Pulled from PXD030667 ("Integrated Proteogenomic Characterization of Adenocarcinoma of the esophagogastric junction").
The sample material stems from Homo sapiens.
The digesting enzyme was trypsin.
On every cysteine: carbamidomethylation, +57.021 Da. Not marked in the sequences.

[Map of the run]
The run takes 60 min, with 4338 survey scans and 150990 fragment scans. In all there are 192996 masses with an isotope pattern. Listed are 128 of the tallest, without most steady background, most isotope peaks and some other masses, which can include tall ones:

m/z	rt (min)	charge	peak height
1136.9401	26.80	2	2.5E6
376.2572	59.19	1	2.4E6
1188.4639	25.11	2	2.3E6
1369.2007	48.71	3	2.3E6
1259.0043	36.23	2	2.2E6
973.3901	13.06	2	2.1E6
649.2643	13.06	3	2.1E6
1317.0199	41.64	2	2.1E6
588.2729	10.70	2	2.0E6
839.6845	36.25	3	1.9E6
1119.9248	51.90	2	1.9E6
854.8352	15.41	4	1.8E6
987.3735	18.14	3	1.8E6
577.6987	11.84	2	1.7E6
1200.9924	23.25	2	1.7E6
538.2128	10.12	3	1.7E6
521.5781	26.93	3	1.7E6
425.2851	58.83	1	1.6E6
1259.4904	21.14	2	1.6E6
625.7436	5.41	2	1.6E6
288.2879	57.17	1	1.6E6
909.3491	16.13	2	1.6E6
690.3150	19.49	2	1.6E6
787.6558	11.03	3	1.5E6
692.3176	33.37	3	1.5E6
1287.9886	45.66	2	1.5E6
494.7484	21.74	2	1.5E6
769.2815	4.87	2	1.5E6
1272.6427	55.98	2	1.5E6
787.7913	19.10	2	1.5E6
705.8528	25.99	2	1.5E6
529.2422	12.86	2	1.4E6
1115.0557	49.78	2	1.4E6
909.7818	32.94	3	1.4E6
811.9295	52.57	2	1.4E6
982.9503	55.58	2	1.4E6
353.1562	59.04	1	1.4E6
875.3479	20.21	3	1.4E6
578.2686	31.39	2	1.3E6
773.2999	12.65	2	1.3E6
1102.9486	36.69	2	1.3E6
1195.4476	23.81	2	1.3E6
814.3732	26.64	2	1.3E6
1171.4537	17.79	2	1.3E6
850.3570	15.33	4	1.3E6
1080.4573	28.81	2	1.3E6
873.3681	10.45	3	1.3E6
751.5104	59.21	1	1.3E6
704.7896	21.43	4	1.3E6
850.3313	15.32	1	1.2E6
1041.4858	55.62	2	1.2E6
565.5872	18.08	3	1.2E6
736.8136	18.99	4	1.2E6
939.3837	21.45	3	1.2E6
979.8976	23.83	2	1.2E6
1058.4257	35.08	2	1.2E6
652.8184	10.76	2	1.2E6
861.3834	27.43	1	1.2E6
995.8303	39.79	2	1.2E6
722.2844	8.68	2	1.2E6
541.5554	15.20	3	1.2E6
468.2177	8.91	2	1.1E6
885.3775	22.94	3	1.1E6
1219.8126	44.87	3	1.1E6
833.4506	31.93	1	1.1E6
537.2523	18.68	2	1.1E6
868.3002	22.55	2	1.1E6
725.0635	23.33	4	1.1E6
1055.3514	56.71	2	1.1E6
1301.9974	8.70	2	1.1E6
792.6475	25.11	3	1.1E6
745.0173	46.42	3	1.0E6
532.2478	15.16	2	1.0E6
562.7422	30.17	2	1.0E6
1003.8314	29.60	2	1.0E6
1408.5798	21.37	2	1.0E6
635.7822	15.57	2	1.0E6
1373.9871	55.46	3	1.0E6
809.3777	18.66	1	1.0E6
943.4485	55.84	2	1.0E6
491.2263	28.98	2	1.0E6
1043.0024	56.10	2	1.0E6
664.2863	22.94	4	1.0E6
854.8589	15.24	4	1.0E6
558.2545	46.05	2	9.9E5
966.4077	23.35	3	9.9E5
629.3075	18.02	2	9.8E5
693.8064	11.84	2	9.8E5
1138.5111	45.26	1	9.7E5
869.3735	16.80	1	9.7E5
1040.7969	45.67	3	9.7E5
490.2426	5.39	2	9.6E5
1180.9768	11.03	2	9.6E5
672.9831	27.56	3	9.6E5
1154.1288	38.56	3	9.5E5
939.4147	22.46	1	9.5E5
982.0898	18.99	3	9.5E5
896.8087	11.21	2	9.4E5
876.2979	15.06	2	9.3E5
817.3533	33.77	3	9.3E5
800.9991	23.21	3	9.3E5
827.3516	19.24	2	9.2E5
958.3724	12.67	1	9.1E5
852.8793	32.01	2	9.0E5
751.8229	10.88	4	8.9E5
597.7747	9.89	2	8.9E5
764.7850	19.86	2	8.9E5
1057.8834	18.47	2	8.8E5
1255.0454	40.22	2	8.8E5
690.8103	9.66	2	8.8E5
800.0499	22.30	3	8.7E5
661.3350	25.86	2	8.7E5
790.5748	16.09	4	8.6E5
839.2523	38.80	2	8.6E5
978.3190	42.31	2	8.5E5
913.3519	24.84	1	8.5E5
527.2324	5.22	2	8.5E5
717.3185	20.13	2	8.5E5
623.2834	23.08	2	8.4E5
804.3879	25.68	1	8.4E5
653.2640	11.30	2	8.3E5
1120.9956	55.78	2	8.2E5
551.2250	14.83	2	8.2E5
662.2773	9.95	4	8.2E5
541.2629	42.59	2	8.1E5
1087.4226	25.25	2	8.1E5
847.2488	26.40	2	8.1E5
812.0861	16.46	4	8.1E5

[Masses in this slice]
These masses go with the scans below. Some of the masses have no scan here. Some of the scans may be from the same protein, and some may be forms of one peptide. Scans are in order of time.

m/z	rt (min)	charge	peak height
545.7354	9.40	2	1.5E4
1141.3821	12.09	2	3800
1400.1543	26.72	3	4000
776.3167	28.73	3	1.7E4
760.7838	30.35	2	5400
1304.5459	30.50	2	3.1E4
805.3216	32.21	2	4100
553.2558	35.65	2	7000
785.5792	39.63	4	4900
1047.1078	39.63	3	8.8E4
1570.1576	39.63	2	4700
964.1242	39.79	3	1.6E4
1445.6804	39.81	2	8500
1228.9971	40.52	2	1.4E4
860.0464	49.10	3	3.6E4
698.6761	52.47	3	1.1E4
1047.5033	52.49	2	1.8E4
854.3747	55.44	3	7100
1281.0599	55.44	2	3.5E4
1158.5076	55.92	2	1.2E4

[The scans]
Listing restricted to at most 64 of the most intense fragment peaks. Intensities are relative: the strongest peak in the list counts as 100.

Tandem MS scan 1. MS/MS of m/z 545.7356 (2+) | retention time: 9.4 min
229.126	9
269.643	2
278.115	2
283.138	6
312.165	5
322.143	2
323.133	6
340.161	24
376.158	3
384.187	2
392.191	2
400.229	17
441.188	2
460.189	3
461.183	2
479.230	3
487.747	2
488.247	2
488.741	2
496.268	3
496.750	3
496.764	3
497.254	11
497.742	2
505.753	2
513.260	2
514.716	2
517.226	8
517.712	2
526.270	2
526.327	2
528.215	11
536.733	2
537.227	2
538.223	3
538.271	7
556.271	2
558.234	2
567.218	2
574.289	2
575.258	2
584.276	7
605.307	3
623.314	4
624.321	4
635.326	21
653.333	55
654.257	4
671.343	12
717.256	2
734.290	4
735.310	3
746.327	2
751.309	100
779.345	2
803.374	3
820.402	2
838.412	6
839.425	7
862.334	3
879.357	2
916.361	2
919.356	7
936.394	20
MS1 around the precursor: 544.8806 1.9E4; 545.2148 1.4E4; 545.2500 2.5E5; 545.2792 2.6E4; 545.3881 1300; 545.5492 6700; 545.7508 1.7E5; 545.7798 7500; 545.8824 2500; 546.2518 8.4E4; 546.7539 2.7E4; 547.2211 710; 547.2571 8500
Fragment ions: {"internal-PGQ": 283.138, "a4": 312.165, "b4-NH3": 323.133, "b4": 340.161, "y6²⁺": 376.158, "y3": 400.229, "y8-NH3²⁺": 460.189, "prec-H3PO4²⁺": 496.750, "y9²⁺": 517.226, "prec-H2O²⁺": 536.733, "prec-NH3²⁺": 537.227, "y4": 567.218, "y6-H3PO4": 653.333, "y5": 654.257, "y6-NH3": 734.290, "y6": 751.309, "y8-H3PO4": 838.412, "y7-NH3": 862.334, "y7": 879.357, "b9": 916.361, "y8-NH3": 919.356, "y8": 936.394}
Assignment: GPGQPSS[+79.9663]PQR, fairly high, 90%; GPGQPS[+79.9663]SPQR, very low, 5%
The peaks do not settle the modification site.
Protein: CD2 antigen cytoplasmic tail-binding protein 2 (CD2BP2, O95400)

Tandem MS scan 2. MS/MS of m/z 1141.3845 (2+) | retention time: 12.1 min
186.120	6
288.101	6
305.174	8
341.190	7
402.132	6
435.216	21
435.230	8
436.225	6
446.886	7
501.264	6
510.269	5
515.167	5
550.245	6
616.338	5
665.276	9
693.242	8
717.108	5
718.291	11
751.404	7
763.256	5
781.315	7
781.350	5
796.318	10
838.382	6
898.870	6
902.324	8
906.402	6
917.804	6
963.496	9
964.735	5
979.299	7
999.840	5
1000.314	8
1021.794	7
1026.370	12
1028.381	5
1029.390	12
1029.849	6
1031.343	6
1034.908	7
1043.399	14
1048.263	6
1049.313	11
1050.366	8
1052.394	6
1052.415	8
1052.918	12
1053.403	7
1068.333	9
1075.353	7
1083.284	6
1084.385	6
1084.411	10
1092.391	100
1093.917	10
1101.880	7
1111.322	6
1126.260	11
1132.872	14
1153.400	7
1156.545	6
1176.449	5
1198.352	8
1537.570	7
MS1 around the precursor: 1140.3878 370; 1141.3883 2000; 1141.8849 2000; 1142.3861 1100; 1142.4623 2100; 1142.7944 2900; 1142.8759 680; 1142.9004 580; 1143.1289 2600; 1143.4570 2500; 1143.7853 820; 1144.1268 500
Fragment ions: {"b2": 186.120, "b3-H2O": 305.174, "y5": 435.216, "y6": 550.245, "y7": 665.276, "b6": 718.291, "b8-H3PO4": 902.324, "y18-H3PO4²⁺": 999.840, "b8": 1000.314, "b19²⁺": 1068.333, "prec-H3PO4²⁺": 1092.391, "prec-NH3²⁺": 1132.872, "y11": 1153.400}
Assignment: GKHS[+79.9663]LDS[+79.9663]DEEEDDDDGGSSK, fairly high, 90%
Protein: CD2 antigen cytoplasmic tail-binding protein 2 (CD2BP2, O95400)

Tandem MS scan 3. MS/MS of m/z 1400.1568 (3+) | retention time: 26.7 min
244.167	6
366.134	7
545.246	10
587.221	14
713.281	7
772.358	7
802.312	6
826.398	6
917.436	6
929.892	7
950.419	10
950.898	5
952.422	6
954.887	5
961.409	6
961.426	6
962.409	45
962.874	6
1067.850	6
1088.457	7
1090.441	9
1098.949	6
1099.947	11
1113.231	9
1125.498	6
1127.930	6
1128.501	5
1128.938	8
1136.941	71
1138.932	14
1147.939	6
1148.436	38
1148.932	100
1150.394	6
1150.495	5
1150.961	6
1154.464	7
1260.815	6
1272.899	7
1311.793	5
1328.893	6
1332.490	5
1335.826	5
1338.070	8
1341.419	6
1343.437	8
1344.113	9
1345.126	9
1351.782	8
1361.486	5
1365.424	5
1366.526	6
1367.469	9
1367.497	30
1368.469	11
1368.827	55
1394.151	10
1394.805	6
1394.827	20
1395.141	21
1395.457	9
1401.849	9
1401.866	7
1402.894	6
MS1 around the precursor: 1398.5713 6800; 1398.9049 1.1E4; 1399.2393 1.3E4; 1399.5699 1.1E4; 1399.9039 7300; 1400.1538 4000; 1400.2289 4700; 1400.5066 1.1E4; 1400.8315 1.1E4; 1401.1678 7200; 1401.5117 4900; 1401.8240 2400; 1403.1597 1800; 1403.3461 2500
Fragment ions: -
Assignment: no confident match

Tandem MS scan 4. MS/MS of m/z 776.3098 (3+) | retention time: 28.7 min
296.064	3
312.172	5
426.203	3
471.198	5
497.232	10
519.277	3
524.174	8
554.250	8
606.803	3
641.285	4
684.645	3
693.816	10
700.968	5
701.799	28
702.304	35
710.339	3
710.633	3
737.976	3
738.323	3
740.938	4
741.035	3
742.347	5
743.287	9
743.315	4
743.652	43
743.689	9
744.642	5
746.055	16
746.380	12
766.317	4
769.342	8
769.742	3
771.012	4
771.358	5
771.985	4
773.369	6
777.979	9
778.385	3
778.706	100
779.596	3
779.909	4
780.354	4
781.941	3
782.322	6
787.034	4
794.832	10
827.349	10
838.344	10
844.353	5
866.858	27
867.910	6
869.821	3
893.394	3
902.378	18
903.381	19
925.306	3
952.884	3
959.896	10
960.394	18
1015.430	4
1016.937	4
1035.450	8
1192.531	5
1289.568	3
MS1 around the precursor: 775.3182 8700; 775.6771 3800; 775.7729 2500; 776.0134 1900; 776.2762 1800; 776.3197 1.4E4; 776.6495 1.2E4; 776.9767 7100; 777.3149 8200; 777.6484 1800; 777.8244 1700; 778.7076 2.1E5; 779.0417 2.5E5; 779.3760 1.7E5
Fragment ions: {"b3": 296.064, "b5-H3PO4": 426.203, "b6-H3PO4": 497.232, "b5": 524.174, "b7-H3PO4": 554.250, "b8-H3PO4": 641.285, "y11²⁺": 701.799, "y11²⁺+i": 702.304, "prec-H3PO4³⁺": 743.652, "y12²⁺": 766.317, "y6-NH3": 782.322, "y13²⁺": 794.832, "b10-H3PO4": 827.349, "y14²⁺": 838.344, "y15²⁺": 866.858, "y16-H2O²⁺": 893.394, "y16²⁺": 902.378, "b10": 925.306, "y17²⁺": 959.896, "y17²⁺+i": 960.394}
Assignment: GAS[+79.9663]LDAGSGEPPMDYHEDDKR, fairly high, 90%
Protein: Anoctamin-1 (ANO1, Q5XXA6)

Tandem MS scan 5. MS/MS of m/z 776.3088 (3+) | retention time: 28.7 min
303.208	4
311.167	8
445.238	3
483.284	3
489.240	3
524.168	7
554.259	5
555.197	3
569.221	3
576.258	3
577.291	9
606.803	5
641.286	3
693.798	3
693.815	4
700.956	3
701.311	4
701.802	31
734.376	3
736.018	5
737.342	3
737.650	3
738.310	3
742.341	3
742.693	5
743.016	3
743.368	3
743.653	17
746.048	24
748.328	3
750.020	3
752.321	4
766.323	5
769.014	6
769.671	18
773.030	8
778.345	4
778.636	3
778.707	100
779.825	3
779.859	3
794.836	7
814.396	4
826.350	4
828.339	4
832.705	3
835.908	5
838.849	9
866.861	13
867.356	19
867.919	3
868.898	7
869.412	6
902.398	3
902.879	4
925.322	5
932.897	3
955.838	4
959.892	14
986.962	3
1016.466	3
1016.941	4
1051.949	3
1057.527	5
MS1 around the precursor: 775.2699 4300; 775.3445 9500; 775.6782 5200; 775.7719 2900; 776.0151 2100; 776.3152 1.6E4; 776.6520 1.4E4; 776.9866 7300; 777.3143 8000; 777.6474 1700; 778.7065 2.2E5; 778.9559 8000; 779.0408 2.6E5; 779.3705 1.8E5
Same precursor as scan 4 and at about the same time. Recurring here: scan 4's b5, b10, y11²⁺, y12²⁺, y13²⁺, y15²⁺ and y17²⁺.
Fragment ions: {"y2": 303.208, "b4-H3PO4": 311.167, "b5": 524.168, "b7-H3PO4": 554.259, "b8-H3PO4": 641.286, "y11²⁺": 701.802, "prec-H3PO4³⁺": 743.653, "y12²⁺": 766.323, "y13²⁺": 794.836, "y15²⁺": 866.861, "y15²⁺+i": 867.356, "b10": 925.322, "y17²⁺": 959.892}
Assignment: GAS[+79.9663]LDAGSGEPPMDYHEDDKR, fairly high, 90%
Protein: Anoctamin-1 (ANO1, Q5XXA6)

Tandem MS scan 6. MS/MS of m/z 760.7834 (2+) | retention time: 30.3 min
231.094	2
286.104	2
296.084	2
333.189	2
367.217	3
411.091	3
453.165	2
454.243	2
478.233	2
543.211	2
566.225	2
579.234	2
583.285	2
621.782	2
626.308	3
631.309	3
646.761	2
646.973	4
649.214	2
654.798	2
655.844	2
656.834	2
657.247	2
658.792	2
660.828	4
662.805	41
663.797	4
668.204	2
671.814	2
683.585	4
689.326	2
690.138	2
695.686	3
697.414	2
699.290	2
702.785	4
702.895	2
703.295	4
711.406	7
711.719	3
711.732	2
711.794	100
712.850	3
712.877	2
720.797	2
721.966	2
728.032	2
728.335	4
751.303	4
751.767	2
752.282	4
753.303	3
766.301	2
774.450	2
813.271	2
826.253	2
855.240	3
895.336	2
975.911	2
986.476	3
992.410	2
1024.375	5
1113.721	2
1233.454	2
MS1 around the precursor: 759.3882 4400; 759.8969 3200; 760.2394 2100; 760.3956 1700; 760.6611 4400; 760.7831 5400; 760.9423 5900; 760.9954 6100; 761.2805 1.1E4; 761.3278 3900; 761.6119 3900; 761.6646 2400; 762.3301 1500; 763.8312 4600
Fragment ions: -
Assignment: unassigned

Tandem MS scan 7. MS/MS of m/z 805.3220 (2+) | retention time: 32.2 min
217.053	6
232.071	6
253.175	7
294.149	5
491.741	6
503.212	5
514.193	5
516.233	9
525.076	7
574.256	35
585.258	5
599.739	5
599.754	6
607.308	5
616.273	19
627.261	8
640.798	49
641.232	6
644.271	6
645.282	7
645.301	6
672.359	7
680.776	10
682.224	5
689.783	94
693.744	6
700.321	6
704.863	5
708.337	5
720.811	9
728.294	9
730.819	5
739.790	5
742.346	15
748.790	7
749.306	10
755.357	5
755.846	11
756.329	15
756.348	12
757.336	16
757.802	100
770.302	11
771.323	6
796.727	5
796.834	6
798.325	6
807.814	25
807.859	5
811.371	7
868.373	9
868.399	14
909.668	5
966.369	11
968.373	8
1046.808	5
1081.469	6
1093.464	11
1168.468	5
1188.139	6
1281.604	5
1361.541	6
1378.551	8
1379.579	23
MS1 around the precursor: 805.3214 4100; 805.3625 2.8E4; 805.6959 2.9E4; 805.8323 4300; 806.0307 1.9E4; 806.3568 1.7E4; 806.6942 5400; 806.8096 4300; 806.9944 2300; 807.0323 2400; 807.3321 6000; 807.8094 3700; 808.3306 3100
Fragment ions: {"b2": 232.071, "y5": 574.256, "a6": 616.273, "y13-H3PO4²⁺": 640.798, "b6": 644.271, "y6": 645.301, "y13-H2O²⁺": 680.776, "y13²⁺": 689.783, "y14-H3PO4²⁺": 720.811, "y7": 742.346, "prec-H3PO4²⁺": 756.329, "b8-H3PO4": 770.302, "y8-H3PO4": 811.371, "y9-H3PO4": 868.399, "y9": 966.369, "y13": 1378.551}
Assignment: ACPDSLGS[+79.9663]PAPSHAY, high, 99%
Protein: Anoctamin-1 (ANO1, Q5XXA6)

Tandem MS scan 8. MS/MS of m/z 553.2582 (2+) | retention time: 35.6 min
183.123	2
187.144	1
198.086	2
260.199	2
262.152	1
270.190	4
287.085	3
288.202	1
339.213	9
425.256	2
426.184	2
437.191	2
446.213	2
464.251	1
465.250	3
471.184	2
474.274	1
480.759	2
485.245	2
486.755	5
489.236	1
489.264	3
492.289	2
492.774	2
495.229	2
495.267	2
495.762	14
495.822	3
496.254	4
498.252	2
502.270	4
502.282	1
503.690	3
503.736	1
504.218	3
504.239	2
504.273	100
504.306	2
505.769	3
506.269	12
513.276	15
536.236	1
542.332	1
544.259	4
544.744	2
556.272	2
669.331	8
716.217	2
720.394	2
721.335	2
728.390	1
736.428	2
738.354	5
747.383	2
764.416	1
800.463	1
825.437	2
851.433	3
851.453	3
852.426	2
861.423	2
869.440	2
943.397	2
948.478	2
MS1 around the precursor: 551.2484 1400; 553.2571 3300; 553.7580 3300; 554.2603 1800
Fragment ions: {"y2": 262.152, "b2": 270.190, "b3-H3PO4": 339.213, "b3": 437.191, "y4-NH3": 489.236, "b4-H3PO4": 502.270, "prec-H3PO4²⁺": 504.273, "y4": 506.269, "prec-H2O²⁺": 544.259, "prec-NH3²⁺": 544.744, "y5": 669.331, "y6-H3PO4": 738.354, "y7-H3PO4": 851.433}
Assignment: RLS[+79.9663]YPFSR, high, 99%
Protein: Anoctamin-1 (ANO1, Q5XXA6)

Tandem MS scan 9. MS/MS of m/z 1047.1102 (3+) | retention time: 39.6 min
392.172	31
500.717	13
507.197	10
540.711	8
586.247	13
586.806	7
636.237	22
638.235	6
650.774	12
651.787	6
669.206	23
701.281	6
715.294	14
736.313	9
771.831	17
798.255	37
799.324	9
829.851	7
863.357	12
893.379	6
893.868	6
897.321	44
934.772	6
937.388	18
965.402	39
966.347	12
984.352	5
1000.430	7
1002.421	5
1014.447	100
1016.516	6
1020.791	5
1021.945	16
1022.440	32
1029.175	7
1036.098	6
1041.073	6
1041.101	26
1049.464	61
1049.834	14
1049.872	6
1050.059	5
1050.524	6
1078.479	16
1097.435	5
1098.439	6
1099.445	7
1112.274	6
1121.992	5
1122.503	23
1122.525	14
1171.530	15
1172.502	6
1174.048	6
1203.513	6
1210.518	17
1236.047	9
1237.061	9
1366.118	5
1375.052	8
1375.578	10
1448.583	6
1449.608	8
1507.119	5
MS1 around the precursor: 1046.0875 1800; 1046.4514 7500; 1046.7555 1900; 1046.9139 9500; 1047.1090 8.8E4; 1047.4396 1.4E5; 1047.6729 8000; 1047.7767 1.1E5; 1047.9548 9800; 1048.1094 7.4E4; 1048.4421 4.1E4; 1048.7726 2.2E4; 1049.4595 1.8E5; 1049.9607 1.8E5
Fragment ions: {"y3": 392.172, "y8²⁺": 500.717, "y4": 507.197, "b9-NH3²⁺": 540.711, "y10²⁺": 586.247, "y5": 636.237, "y11²⁺": 650.774, "b5": 669.206, "y12²⁺": 715.294, "y13²⁺": 771.831, "b6": 798.255, "b14²⁺": 799.324, "y7": 863.357, "y15²⁺": 893.379, "b7": 897.321, "y17²⁺": 965.402, "b8-H2O": 966.347, "b8": 984.352, "y8": 1000.430, "prec-H3PO4³⁺": 1014.447, "y18²⁺": 1021.945, "y18²⁺+i": 1022.440, "prec-H2O³⁺": 1041.101, "y19²⁺": 1078.479, "b9": 1097.435, "b9+i": 1098.439, "b9+2i": 1099.445, "y20²⁺": 1121.992, "y21²⁺": 1171.530, "b10": 1210.518, "y22²⁺": 1236.047, "y25²⁺": 1448.583}
Assignment: KDS[+79.9663]EEEVSLLGSQDIEEGNHQVEDGCR, high, 98%
Protein: V-type proton ATPase 116 kDa subunit a 2 (ATP6V0A2, Q9Y487)

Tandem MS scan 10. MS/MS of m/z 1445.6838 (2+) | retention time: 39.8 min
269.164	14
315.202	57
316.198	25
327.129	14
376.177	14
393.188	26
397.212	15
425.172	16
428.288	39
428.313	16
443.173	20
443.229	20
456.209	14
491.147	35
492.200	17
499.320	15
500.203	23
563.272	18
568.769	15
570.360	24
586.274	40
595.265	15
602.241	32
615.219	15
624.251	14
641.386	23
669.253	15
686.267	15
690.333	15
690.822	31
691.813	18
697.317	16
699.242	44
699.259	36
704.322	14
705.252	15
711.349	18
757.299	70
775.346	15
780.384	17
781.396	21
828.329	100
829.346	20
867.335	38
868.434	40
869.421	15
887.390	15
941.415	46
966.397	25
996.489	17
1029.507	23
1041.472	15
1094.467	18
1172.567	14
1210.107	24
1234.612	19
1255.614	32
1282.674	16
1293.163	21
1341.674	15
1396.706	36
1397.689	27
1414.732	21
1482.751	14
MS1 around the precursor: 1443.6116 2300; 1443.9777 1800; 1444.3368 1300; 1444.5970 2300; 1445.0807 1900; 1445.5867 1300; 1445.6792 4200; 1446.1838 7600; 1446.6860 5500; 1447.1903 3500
Fragment ions: {"y3": 315.202, "y4": 428.288, "internal-PEES": 443.173, "y5": 499.320, "y6": 570.360, "internal-PEESGD": 615.219, "y7": 641.386, "b6": 699.242, "b8": 867.335, "b9-H3PO4": 868.434, "b9": 966.397, "b10-H3PO4": 996.489, "y11": 1029.507, "b10": 1094.467, "y13": 1255.614, "prec-H3PO4²⁺": 1396.706, "y16": 1482.751}
Assignment: HAPS[+79.9663]PEPAVQGTGVAGVPEESGDAAAIPAK, fairly high, 90%
Protein: Uracil-DNA glycosylase (UNG, P13051)

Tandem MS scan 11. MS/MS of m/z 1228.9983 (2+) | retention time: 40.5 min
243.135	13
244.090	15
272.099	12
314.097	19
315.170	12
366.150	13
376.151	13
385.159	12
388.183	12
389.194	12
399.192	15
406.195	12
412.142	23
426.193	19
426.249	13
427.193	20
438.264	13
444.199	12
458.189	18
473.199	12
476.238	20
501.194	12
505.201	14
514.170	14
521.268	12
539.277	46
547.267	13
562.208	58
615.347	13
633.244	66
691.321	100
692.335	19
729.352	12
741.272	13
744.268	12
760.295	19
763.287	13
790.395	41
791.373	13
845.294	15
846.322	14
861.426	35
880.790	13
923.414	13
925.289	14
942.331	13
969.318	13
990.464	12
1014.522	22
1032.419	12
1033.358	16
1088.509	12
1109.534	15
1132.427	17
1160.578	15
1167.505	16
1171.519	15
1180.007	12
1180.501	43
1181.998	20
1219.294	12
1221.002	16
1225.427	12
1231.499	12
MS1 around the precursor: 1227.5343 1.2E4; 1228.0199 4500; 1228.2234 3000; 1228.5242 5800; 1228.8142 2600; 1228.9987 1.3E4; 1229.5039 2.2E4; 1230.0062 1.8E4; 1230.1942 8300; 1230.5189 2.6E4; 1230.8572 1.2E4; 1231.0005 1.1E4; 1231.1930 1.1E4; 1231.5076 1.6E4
Fragment ions: {"y4": 476.238, "b5-H3PO4": 514.170, "y5": 547.267, "y7": 691.321, "y8": 790.395, "y9": 861.426, "y19²⁺": 923.414, "b8": 925.289, "b9-H3PO4": 942.331, "y10": 990.464, "y12": 1160.578, "prec-H3PO4²⁺": 1180.007}
Assignment: AEDS[+79.9663]EPESDGEAGIEAVGSAAEEK, medium, 80%; AEDSEPES[+79.9663]DGEAGIEAVGSAAEEK, very low, 5%
The peaks do not settle the modification site.
Protein: SAP30-binding protein (SAP30BP, Q9UHR5)

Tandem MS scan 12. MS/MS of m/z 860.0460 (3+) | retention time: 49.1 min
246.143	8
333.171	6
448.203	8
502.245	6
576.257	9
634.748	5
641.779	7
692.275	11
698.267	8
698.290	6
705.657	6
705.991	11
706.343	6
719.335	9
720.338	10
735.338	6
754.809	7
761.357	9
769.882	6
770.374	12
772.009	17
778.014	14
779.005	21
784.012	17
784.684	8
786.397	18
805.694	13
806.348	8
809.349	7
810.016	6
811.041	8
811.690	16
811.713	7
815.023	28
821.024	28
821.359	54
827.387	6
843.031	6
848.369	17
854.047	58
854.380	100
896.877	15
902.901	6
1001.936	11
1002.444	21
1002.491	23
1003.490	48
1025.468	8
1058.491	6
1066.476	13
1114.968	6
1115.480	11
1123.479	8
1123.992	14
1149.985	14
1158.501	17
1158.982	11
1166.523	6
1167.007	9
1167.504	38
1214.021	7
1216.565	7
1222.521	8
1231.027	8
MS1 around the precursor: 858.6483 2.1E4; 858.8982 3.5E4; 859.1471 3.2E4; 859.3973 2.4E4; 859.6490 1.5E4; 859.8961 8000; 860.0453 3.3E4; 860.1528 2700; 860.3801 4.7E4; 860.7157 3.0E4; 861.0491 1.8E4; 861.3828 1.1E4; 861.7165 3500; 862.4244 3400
Fragment ions: {"y2": 246.143, "y3": 333.171, "y4": 448.203, "y6": 576.257, "b13²⁺": 698.267, "b14²⁺": 754.809, "y14-NH3²⁺": 761.357, "y14²⁺": 769.882, "y8": 786.397, "prec-H3PO4³⁺": 827.387, "prec-H2O³⁺": 854.047, "prec-NH3³⁺": 854.380, "b16²⁺": 896.877, "b18²⁺": 1001.936, "b18²⁺+i": 1002.444, "y18²⁺": 1025.468, "b21-NH3²⁺": 1114.968, "b21²⁺": 1123.479, "y20-H2O²⁺": 1123.992, "b22-NH3²⁺": 1158.501, "b22²⁺": 1167.007, "y23-H2O²⁺": 1216.565, "b23-NH3²⁺": 1222.521, "b23²⁺": 1231.027}
Assignment: QGGASQSDKT[+79.9663]PEELFHPLGADSQV, low, 50%; QGGASQS[+79.9663]DKTPEELFHPLGADSQV, very low, 25%; QGGAS[+79.9663]QSDKTPEELFHPLGADSQV, very low, 15%
The peaks do not settle the modification site.
Protein: Solute carrier family 2, facilitated glucose transporter member 1 (SLC2A1, P11166)

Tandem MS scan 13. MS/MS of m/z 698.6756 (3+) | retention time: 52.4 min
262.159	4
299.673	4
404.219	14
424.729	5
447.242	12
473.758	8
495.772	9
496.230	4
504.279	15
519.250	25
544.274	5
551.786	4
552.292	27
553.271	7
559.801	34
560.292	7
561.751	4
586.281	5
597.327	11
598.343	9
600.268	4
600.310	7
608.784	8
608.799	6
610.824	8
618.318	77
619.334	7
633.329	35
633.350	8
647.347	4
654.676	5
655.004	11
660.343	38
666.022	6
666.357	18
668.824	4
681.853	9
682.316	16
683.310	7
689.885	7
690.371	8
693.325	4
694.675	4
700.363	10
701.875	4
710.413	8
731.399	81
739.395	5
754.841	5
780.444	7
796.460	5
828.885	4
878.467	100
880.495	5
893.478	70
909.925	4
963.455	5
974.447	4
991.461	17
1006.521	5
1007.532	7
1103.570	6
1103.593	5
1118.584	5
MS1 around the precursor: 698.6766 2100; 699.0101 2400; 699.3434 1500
Fragment ions: {"y4": 404.219, "b8-H3PO4²⁺": 447.242, "b9-H3PO4²⁺": 495.772, "b8²⁺": 496.230, "y5": 519.250, "y10²⁺": 552.292, "b10-H3PO4²⁺": 559.801, "b5": 597.327, "b10-NH3²⁺": 600.268, "y6-H2O": 600.310, "b10²⁺": 608.784, "y6": 618.318, "b11-H3PO4²⁺": 633.329, "prec-H3PO4³⁺": 666.022, "b11²⁺": 682.316, "b12-H3PO4²⁺": 689.885, "y13-H3PO4²⁺": 700.363, "b6": 710.413, "y7": 731.399, "b13-H3PO4²⁺": 739.395, "y8": 878.467, "b8-H3PO4": 893.478, "b16²⁺": 909.925, "a8": 963.455, "b8": 991.461, "y9": 1006.521, "y10": 1103.593, "b10-H3PO4": 1118.584}
Assignment: RPTELLS[+79.9663]NPQFIVDGATR, high, 99%
Protein: Calpain-1 catalytic subunit (CAPN1, P07384)

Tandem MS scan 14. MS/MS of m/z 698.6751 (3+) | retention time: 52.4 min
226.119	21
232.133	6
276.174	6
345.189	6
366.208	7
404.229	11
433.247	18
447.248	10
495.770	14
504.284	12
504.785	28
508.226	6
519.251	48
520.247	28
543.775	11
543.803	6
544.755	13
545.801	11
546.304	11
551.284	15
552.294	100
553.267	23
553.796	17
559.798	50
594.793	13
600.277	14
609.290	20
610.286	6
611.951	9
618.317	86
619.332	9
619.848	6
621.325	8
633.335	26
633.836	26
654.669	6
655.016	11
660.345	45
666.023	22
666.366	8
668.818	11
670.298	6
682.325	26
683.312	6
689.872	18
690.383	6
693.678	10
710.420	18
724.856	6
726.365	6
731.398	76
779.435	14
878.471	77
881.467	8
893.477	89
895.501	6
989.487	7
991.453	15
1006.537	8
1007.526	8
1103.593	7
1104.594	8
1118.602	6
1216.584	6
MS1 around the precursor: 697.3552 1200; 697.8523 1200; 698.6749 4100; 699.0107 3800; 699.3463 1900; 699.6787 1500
The same precursor as scan 13 and at about the same time. The peaks in common include scan 13's y4, y5, y6, y7, y8, y9, y10 and y10²⁺.
Fragment ions: {"internal-PQ": 226.119, "y7²⁺": 366.208, "y4": 404.229, "b8-H3PO4²⁺": 447.248, "b9-H3PO4²⁺": 495.770, "y5": 519.251, "y10-NH3²⁺": 543.775, "b9²⁺": 544.755, "y10²⁺": 552.294, "b10-H3PO4²⁺": 559.798, "b10-NH3²⁺": 600.277, "y6": 618.317, "b11-H3PO4²⁺": 633.335, "b11-H3PO4²⁺+i": 633.836, "prec-H3PO4³⁺": 666.023, "b11²⁺": 682.325, "b12-H3PO4²⁺": 689.872, "b6": 710.420, "y7": 731.398, "b7-H3PO4": 779.435, "y8": 878.471, "b8-H3PO4": 893.477, "y9-NH3": 989.487, "b8": 991.453, "y9": 1006.537, "y10": 1103.593, "y10+i": 1104.594, "b10-H3PO4": 1118.602, "b10": 1216.584}
Assignment: RPTELLS[+79.9663]NPQFIVDGATR, high, 98%
Protein: Calpain-1 catalytic subunit (CAPN1, P07384)

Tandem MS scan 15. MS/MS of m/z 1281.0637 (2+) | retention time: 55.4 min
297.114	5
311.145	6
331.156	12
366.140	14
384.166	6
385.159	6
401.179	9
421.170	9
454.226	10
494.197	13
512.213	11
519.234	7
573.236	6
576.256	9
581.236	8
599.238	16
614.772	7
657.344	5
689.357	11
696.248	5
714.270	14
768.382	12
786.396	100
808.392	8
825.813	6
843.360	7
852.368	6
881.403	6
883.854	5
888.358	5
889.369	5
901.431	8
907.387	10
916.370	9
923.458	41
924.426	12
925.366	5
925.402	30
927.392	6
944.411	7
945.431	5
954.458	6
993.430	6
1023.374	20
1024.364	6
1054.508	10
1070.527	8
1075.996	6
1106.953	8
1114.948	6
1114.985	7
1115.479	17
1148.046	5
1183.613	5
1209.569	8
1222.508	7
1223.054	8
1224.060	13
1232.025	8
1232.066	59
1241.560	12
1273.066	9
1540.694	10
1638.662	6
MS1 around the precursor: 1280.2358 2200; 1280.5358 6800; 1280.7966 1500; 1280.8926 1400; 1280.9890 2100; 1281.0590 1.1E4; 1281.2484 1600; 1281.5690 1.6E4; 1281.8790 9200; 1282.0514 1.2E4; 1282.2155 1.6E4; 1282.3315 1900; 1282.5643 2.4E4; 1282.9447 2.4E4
Fragment ions: {"b4": 297.114, "b5-H2O": 366.140, "internal-PLGAD": 454.226, "b6-H2O": 494.197, "b6": 512.213, "y5": 519.234, "y6": 576.256, "b7-H2O": 581.236, "b7": 599.238, "y7": 689.357, "b8-H2O": 696.248, "b8": 714.270, "y8-H2O": 768.382, "y8": 786.396, "b16²⁺": 888.358, "y9": 923.458, "y16²⁺": 924.426, "b10-H3PO4": 925.402, "b18²⁺": 993.430, "b10": 1023.374, "y10": 1070.527, "b21²⁺": 1114.985, "b21²⁺+i": 1115.479, "y22-H3PO4²⁺": 1148.046, "y11": 1183.613, "b23²⁺": 1222.508, "prec-H3PO4²⁺": 1232.066, "b15-H3PO4": 1540.694, "b15": 1638.662}
Assignment: [-17.0265]-QGGASQSDKT[+79.9663]PEELFHPLGADSQV, high, 98%
Protein: Solute carrier family 2, facilitated glucose transporter member 1 (SLC2A1, P11166)

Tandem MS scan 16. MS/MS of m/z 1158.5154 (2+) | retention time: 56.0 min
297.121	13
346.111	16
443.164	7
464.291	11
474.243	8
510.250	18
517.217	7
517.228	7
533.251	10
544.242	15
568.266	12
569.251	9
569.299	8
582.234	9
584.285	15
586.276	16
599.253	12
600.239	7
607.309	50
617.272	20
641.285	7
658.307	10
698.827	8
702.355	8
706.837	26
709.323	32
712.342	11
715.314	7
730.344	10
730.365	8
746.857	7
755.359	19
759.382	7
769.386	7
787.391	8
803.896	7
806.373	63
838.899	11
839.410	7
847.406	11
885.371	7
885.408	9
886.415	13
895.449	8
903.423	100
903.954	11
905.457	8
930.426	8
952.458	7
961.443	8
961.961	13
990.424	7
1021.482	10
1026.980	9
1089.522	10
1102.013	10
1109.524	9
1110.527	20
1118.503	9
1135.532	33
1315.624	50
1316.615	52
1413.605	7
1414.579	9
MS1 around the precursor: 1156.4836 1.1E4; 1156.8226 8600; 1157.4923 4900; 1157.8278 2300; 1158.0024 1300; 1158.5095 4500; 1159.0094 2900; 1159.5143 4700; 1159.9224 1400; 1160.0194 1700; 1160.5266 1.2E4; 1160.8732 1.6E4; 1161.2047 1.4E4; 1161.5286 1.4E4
Fragment ions: {"y2": 297.121, "internal-PSLDM": 544.242, "b11²⁺": 568.266, "b6-H2O": 599.253, "b6-NH3": 600.239, "internal-PPPSLD": 607.309, "b6": 617.272, "b13-H3PO4²⁺": 658.307, "b14-H3PO4²⁺": 706.837, "y6": 709.323, "b7-H2O": 712.342, "b7": 730.365, "b15-H3PO4²⁺": 755.359, "a8": 759.382, "b8": 787.391, "b16-H3PO4²⁺": 803.896, "y7": 806.373, "b17-H3PO4²⁺": 847.406, "y8-H2O": 885.408, "y8": 903.423, "b18-H3PO4²⁺": 903.954, "b10": 1021.482, "b20-H3PO4²⁺": 1026.980, "prec-H3PO4²⁺": 1109.524, "b11-NH3": 1118.503, "b11": 1135.532, "b13-H3PO4": 1315.624, "b13": 1413.605, "y12-H2O": 1414.579}
Assignment: GLGCQTLGPHNPT[+79.9663]PPPSLDMF, high, 99%
Protein: CD2 antigen cytoplasmic tail-binding protein 2 (CD2BP2, O95400)

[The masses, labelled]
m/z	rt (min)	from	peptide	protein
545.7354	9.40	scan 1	GPGQPSS[+79.9663]PQR (site uncertain)	CD2BP2
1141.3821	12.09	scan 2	GKHS[+79.9663]LDS[+79.9663]DEEEDDDDGGSSK	CD2BP2
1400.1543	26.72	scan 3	unlabelled	-
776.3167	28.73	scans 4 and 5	GAS[+79.9663]LDAGSGEPPMDYHEDDKR	ANO1
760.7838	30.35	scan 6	unlabelled	-
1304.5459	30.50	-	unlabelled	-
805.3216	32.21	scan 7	ACPDSLGS[+79.9663]PAPSHAY	ANO1
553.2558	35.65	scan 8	RLS[+79.9663]YPFSR	ANO1
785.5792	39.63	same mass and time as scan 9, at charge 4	KDS[+79.9663]EEEVSLLGSQDIEEGNHQVEDGCR	ATP6V0A2
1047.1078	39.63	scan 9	KDS[+79.9663]EEEVSLLGSQDIEEGNHQVEDGCR	ATP6V0A2
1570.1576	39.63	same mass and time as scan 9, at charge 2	KDS[+79.9663]EEEVSLLGSQDIEEGNHQVEDGCR	ATP6V0A2
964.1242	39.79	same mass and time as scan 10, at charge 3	HAPS[+79.9663]PEPAVQGTGVAGVPEESGDAAAIPAK	UNG
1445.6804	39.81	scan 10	HAPS[+79.9663]PEPAVQGTGVAGVPEESGDAAAIPAK	UNG
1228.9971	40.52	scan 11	AEDS[+79.9663]EPESDGEAGIEAVGSAAEEK (site uncertain)	SAP30BP
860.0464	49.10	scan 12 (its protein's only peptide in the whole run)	QGGASQSDKT[+79.9663]PEELFHPLGADSQV (site uncertain)	SLC2A1 (rests on one peptide)
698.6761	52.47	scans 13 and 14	RPTELLS[+79.9663]NPQFIVDGATR	CAPN1
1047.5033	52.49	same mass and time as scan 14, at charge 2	RPTELLS[+79.9663]NPQFIVDGATR	CAPN1
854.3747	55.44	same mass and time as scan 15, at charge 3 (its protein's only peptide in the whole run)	[-17.0265]-QGGASQSDKT[+79.9663]PEELFHPLGADSQV	SLC2A1 (rests on one peptide)
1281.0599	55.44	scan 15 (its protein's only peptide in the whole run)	[-17.0265]-QGGASQSDKT[+79.9663]PEELFHPLGADSQV	SLC2A1 (rests on one peptide)
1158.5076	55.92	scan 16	GLGCQTLGPHNPT[+79.9663]PPPSLDMF	CD2BP2

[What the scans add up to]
- Scans 1, 2 and 16: 3 peptides of CD2 antigen cytoplasmic tail-binding protein 2 (CD2BP2, O95400). These scans cover residues 43-62, 189-198 and 231-251 of its 341 residues.
- Scans 4, 5, 7 and 8: 3 peptides of Anoctamin-1 (ANO1, Q5XXA6). These scans cover residues 105-125, 219-226 and 967-981 of its 986 residues.